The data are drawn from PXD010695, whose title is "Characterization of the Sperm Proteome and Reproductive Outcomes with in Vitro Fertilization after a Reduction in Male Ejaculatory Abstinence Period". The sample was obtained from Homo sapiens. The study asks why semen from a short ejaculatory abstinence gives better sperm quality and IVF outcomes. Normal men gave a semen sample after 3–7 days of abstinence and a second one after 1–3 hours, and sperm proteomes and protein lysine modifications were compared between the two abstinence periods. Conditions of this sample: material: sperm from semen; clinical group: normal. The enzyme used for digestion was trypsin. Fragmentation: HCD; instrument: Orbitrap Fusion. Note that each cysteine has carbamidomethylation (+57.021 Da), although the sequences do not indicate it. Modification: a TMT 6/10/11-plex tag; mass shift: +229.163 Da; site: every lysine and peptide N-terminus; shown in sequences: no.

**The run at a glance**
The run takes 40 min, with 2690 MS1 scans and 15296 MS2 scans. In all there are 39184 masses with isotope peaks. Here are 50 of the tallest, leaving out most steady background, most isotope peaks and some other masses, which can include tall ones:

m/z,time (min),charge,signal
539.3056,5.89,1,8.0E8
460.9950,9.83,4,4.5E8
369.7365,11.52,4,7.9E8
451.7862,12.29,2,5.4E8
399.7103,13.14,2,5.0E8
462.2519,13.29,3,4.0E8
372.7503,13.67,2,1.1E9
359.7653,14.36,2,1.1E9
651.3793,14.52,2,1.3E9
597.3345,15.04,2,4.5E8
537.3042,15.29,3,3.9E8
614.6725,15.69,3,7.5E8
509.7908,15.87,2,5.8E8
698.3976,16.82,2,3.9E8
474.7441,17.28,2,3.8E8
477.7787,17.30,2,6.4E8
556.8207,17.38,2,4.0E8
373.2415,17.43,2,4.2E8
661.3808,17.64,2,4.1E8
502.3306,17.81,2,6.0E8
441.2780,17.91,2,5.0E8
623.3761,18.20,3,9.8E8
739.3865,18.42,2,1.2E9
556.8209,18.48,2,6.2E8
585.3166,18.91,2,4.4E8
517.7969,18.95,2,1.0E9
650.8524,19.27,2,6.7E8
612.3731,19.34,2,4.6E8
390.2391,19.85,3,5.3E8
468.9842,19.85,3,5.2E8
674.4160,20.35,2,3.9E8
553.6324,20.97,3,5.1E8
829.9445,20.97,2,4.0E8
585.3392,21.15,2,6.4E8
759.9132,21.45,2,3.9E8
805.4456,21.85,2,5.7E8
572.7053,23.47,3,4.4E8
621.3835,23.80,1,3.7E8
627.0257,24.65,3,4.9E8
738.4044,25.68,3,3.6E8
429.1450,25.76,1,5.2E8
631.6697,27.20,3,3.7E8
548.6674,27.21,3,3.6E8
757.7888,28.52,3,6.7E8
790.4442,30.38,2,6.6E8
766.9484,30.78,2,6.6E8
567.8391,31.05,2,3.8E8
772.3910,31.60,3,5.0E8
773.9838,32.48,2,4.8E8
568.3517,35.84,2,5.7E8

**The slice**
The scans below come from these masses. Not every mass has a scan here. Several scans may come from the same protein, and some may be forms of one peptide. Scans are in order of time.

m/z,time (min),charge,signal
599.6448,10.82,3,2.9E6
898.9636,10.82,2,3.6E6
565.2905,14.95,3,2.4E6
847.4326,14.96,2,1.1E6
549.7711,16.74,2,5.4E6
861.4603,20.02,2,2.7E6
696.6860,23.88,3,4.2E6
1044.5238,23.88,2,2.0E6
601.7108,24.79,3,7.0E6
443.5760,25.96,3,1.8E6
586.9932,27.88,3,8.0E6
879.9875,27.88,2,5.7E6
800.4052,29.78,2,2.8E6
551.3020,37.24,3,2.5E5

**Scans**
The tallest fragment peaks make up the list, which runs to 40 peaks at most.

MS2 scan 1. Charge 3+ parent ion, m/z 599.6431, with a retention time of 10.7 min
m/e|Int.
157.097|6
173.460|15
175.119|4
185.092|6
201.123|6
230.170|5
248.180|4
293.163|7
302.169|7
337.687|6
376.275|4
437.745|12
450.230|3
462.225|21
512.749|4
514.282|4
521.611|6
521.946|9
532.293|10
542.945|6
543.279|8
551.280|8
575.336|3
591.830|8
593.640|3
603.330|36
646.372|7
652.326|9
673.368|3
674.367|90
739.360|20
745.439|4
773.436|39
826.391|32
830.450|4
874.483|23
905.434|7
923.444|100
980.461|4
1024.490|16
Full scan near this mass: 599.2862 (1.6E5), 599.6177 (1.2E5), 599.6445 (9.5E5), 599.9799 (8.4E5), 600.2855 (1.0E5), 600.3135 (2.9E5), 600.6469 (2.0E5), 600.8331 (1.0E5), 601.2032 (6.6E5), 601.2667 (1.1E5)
First choice: SQSAAVTPSSTTSSTR, very high
Source protein: Proteasomal ubiquitin receptor ADRM1 (ADRM1, Q16186)
Peak assignments: 157.097 (int PS-CO), 175.119 (y(1)), 185.092 (int PS), 201.123 (int VT), 230.170 (cleaved tag), 450.230 (y(4)), 462.225 (y(9)^2+), 512.749 (y(10)^2+), 514.282 (b(3)-H2O), 532.293 (b(3)), 551.280 (y(5)), 575.336 (a(4)), 593.640 (precursor-H2O^3+), 603.330 (b(4)), 646.372 (a(5)), 652.326 (y(6)), 674.367 (b(5)), 739.360 (y(7)), 745.439 (a(6)), 773.436 (b(6)), 826.391 (y(8)), 874.483 (b(7)), 905.434 (y(9)-H2O), 923.444 (y(9)), 1024.490 (y(10))

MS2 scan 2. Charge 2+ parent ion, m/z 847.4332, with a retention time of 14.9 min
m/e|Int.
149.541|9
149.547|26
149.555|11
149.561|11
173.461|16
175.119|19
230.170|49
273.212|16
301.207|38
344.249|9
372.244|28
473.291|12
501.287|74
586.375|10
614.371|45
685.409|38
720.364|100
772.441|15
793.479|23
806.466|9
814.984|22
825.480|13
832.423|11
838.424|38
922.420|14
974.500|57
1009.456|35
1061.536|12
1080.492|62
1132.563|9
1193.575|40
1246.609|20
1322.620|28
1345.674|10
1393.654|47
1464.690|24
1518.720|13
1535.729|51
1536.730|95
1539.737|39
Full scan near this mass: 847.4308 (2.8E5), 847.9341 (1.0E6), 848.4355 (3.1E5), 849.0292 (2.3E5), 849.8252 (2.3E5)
First choice: AAEIASSDSANVSSR, very high
Source protein: Phosphatidylinositol 4,5-bisphosphate 3-kinase catalytic subunit beta isoform (PIK3CB, P42338)
Peak assignments: 175.119 (y(1)), 230.170 (cleaved tag), 273.212 (a(1)), 301.207 (b(1)), 344.249 (a(2)), 372.244 (b(2)), 473.291 (a(3)), 501.287 (b(3)), 586.375 (a(4)), 614.371 (b(4)), 685.409 (b(5)), 720.364 (y(7)), 772.441 (b(6)), 838.424 (precursor-H2O^2+), 922.420 (y(9)), 974.500 (b(8)), 1009.456 (y(10)), 1061.536 (b(9)), 1080.492 (y(11)), 1132.563 (b(10)), 1193.575 (y(12)), 1246.609 (b(11)), 1322.620 (y(13)), 1345.674 (b(12)), 1393.654 (y(14))

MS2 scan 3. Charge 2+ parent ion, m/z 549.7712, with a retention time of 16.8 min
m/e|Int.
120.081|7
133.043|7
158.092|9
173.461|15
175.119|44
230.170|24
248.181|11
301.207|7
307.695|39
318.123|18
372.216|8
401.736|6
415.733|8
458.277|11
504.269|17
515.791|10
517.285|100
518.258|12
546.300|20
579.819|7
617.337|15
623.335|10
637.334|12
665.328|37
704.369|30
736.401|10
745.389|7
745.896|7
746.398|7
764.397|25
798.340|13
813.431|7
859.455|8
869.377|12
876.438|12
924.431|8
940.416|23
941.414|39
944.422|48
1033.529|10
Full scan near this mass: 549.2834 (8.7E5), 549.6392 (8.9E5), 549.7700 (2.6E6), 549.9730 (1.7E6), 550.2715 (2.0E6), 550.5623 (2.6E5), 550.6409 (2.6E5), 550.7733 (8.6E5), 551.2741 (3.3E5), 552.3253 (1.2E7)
First choice: AGCFVCR, very high
Source protein: Ceramide kinase (CERK, Q8TCT0)
Peak assignments: 120.081 (F immonium), 133.043 (C(cam) immonium), 158.092 (y(1)-NH3), 175.119 (y(1)), 230.170 (cleaved tag), 301.207 (b(1)), 318.123 (y(2)-NH3), 518.258 (b(3)), 637.334 (a(4)), 665.328 (b(4)), 736.401 (a(5)), 764.397 (b(5)), 798.340 (y(6)), 924.431 (b(6))

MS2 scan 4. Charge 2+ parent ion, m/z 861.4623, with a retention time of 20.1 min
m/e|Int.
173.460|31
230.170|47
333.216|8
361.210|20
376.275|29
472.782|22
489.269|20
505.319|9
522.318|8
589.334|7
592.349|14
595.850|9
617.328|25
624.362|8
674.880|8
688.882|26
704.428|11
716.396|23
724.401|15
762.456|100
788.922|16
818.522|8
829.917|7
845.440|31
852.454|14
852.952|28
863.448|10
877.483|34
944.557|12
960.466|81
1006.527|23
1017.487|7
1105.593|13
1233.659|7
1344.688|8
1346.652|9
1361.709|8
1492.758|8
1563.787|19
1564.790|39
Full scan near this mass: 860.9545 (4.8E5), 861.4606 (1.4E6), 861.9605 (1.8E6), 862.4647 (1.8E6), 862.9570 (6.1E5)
First choice: MQQVEN(+0.98)GLSEK, very high
Source protein: Plasma serine protease inhibitor (SERPINA5, P05154)
Peak assignments: 230.170 (cleaved tag), 333.216 (a(1)), 361.210 (b(1)), 376.275 (y(1)), 489.269 (b(2)), 505.319 (y(2)), 589.334 (a(3)), 592.349 (y(3)), 617.328 (b(3)), 716.396 (b(4)), 762.456 (y(5)), 845.440 (b(5)), 852.454 (precursor-H2O^2+), 852.952 (precursor-NH3^2+), 877.483 (y(6)), 960.466 (b(6)), 1006.527 (y(7)), 1017.487 (b(7)), 1105.593 (y(8)), 1233.659 (y(9)), 1344.688 (y(10)-NH3), 1346.652 (b(10)), 1361.709 (y(10))

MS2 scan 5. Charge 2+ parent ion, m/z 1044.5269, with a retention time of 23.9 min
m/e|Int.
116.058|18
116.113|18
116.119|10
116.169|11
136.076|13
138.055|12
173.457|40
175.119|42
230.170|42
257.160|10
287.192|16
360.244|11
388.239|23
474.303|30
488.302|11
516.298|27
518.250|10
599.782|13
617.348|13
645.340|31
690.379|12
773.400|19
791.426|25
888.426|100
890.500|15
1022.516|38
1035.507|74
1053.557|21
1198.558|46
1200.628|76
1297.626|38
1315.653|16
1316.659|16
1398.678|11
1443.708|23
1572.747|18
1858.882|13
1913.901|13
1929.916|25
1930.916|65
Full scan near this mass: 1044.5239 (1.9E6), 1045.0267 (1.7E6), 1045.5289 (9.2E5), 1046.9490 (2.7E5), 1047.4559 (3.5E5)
First choice: GTQEQDFYVTSETVVR, very high
Source protein: Plasma serine protease inhibitor (SERPINA5, P05154)
Peak assignments: 136.076 (Y immonium), 175.119 (y(1)), 230.170 (cleaved tag), 257.160 (y(2)-NH3), 287.192 (b(1)), 360.244 (a(2)), 388.239 (b(2)), 474.303 (y(4)), 488.302 (a(3)), 516.298 (b(3)), 617.348 (a(4)), 645.340 (b(4)), 690.379 (y(6)), 773.400 (b(5)), 791.426 (y(7)), 888.426 (b(6)), 890.500 (y(8)), 1053.557 (y(9)), 1198.558 (b(8)), 1200.628 (y(10)), 1297.626 (b(9)), 1315.653 (y(11)), 1316.659 (y(11) M+1), 1398.678 (b(10)), 1443.708 (y(12)), 1572.747 (y(13))

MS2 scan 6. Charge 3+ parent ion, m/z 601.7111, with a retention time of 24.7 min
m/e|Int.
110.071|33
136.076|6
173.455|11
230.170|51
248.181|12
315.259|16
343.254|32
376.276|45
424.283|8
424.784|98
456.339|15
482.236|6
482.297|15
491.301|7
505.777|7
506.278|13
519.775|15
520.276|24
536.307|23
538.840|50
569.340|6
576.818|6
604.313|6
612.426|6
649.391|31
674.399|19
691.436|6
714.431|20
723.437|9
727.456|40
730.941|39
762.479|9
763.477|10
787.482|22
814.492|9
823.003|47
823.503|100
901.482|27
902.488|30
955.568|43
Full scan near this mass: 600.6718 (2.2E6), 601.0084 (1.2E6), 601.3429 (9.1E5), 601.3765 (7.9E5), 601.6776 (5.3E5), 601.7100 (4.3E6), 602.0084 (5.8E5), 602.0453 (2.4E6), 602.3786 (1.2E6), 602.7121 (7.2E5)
First choice: IIGVDIN(+0.98)KDK, very high
Source protein: Alcohol dehydrogenase class-3 (ADH5, P11766)
Peak assignments: 230.170 (cleaved tag), 315.259 (a(1)), 343.254 (b(1)), 376.276 (y(1)), 424.784 (y(3)^2+), 456.339 (b(2)), 482.297 (y(4)^2+), 491.301 (y(2)), 538.840 (y(5)^2+), 612.426 (b(4)), 674.399 (y(8)^2+), 714.431 (b(9)^2+), 727.456 (b(5)), 730.941 (y(9)^2+), 955.568 (b(7))

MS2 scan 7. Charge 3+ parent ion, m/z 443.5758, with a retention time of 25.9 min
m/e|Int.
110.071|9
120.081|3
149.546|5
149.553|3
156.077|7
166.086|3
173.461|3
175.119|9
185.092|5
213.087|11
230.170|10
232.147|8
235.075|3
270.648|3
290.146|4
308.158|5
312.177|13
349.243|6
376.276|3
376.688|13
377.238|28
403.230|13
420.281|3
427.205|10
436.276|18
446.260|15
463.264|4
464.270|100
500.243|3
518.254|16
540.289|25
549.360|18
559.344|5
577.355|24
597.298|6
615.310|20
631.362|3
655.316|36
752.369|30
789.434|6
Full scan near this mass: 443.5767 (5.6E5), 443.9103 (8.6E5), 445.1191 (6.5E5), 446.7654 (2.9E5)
First choice: FSIPDLDRH, very high
Source protein: Protein DPCD (DPCD, Q9BVM2)
Peak assignments: 110.071 (H immonium), 120.081 (F immonium), 156.077 (y(1)), 185.092 (int PD-CO), 213.087 (int PD), 230.170 (cleaved tag), 270.648 (y(4)^2+), 312.177 (y(2)), 349.243 (a(1)), 376.688 (y(6)^2+), 377.238 (b(1)), 427.205 (y(3)), 436.276 (a(2)), 446.260 (b(2)-H2O), 464.270 (b(2)), 500.243 (int DLDR), 540.289 (y(4)), 549.360 (a(3)), 559.344 (b(3)-H2O), 577.355 (b(3)), 597.298 (int PDLDR), 655.316 (y(5)), 752.369 (y(6)), 789.434 (b(5))

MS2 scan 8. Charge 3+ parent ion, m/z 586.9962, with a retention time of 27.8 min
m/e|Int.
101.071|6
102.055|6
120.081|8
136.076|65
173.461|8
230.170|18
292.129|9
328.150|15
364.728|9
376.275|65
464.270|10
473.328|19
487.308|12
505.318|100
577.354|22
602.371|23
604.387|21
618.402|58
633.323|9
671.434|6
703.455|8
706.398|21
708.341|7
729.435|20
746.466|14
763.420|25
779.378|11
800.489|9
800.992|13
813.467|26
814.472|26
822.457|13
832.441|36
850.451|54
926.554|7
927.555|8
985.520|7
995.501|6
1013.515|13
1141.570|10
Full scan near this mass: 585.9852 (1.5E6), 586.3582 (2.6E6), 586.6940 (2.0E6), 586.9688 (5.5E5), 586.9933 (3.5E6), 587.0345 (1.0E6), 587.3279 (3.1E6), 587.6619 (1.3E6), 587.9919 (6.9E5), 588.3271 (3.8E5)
First choice: FSIEGSYQLEK, very high
Source protein: Plasma serine protease inhibitor (SERPINA5, P05154)
Peak assignments: 101.071 (Q immonium), 102.055 (E immonium), 120.081 (F immonium), 136.076 (Y immonium), 230.170 (cleaved tag), 292.129 (int YQ), 364.728 (y(4)-H2O^2+), 376.275 (y(1)), 464.270 (b(2)), 487.308 (y(2)-H2O), 505.318 (y(2)), 577.354 (b(3)), 618.402 (y(3)), 706.398 (b(4)), 729.435 (y(4)-NH3), 746.466 (y(4)), 763.420 (b(5)), 822.457 (a(6)), 832.441 (b(6)-H2O), 850.451 (b(6)), 985.520 (a(7)), 995.501 (b(7)-H2O), 1013.515 (b(7)), 1141.570 (b(8))
Probably co-isolated: ILQDGGLQVVEK, charge 3, m/z 586.36; its peaks: 604.387 (y(3)), 703.455 (y(4)), 813.467 (b(6)), 926.554 (b(7))

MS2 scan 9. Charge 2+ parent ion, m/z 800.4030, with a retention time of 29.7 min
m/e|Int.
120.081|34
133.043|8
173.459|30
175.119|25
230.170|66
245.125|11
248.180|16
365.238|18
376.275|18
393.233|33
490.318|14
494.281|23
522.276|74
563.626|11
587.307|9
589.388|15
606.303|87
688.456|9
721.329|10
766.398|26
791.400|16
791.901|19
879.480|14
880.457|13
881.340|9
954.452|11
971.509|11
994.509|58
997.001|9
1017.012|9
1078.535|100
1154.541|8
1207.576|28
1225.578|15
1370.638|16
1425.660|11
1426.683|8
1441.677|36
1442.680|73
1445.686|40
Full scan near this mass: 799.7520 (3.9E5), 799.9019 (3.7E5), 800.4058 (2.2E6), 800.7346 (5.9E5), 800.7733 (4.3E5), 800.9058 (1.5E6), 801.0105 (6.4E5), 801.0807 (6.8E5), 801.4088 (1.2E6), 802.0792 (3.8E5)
First choice: YEPFLDCALSR, very high
Source protein: Phosphatidylinositol 4,5-bisphosphate 3-kinase catalytic subunit beta isoform (PIK3CB, P42338)
Peak assignments: 120.081 (F immonium), 133.043 (C(cam) immonium), 175.119 (y(1)), 230.170 (cleaved tag), 245.125 (y(2)-NH3), 365.238 (a(1)), 393.233 (b(1)), 494.281 (a(2)), 522.276 (b(2)), 606.303 (y(5)), 721.329 (y(6)), 766.398 (b(4)), 791.400 (precursor-H2O^2+), 791.901 (precursor-H2O^2+ M+1), 879.480 (b(5)), 994.509 (b(6)), 1078.535 (y(9)), 1154.541 (b(7)), 1207.576 (y(10)), 1225.578 (b(8))

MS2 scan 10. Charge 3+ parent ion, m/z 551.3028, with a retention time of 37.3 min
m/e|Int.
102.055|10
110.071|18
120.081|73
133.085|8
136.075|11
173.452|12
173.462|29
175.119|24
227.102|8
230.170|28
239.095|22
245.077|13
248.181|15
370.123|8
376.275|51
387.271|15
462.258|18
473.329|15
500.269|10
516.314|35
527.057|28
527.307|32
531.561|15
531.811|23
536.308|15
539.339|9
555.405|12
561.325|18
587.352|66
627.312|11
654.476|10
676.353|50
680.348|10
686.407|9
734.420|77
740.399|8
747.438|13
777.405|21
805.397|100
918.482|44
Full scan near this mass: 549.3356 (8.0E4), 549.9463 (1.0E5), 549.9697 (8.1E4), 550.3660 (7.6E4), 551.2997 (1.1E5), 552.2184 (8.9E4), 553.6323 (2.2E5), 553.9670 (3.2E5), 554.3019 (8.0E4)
First choice: TMVDELFAEIVR, very high
Source protein: Ras-related protein Rap-2a (RAP2A, P10114)
Peak assignments: 102.055 (E immonium), 120.081 (F immonium), 175.119 (y(1)), 230.170 (cleaved tag), 245.077 (int DE), 387.271 (y(3)), 462.258 (b(2)), 516.314 (y(4)), 561.325 (b(3)), 587.352 (y(5)), 676.353 (b(4)), 734.420 (y(6)), 777.405 (a(5)), 805.397 (b(5)), 918.482 (b(6))

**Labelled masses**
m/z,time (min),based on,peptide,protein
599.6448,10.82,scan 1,SQSAAVTPSSTTSSTR,ADRM1
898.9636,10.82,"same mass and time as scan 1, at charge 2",SQSAAVTPSSTTSSTR,ADRM1
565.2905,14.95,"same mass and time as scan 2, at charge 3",AAEIASSDSANVSSR,PIK3CB
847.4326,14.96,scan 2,AAEIASSDSANVSSR,PIK3CB
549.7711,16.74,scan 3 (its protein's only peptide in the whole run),AGCFVCR,CERK (rests on one peptide)
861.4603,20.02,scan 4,MQQVEN(+0.98)GLSEK,SERPINA5
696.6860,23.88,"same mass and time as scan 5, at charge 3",GTQEQDFYVTSETVVR,SERPINA5
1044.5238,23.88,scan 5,GTQEQDFYVTSETVVR,SERPINA5
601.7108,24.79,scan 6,IIGVDIN(+0.98)KDK,ADH5
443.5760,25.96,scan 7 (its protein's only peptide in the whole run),FSIPDLDRH,DPCD (rests on one peptide)
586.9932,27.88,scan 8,FSIEGSYQLEK,SERPINA5
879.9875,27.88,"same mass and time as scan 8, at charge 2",FSIEGSYQLEK,SERPINA5
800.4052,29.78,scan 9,YEPFLDCALSR,PIK3CB
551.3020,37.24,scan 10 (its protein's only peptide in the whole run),TMVDELFAEIVR,RAP2A (rests on one peptide)

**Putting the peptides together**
- Scans 2 and 9: 2 peptides of Phosphatidylinositol 4,5-bisphosphate 3-kinase catalytic subunit beta isoform (PIK3CB, P42338). These scans cover residues 515-529 and 648-658 of its 1070 residues.
- Scans 4, 5 and 8: 3 peptides of Plasma serine protease inhibitor (SERPINA5, P05154). These scans cover residues 217-232, 275-285 and 306-316 of its 406 residues.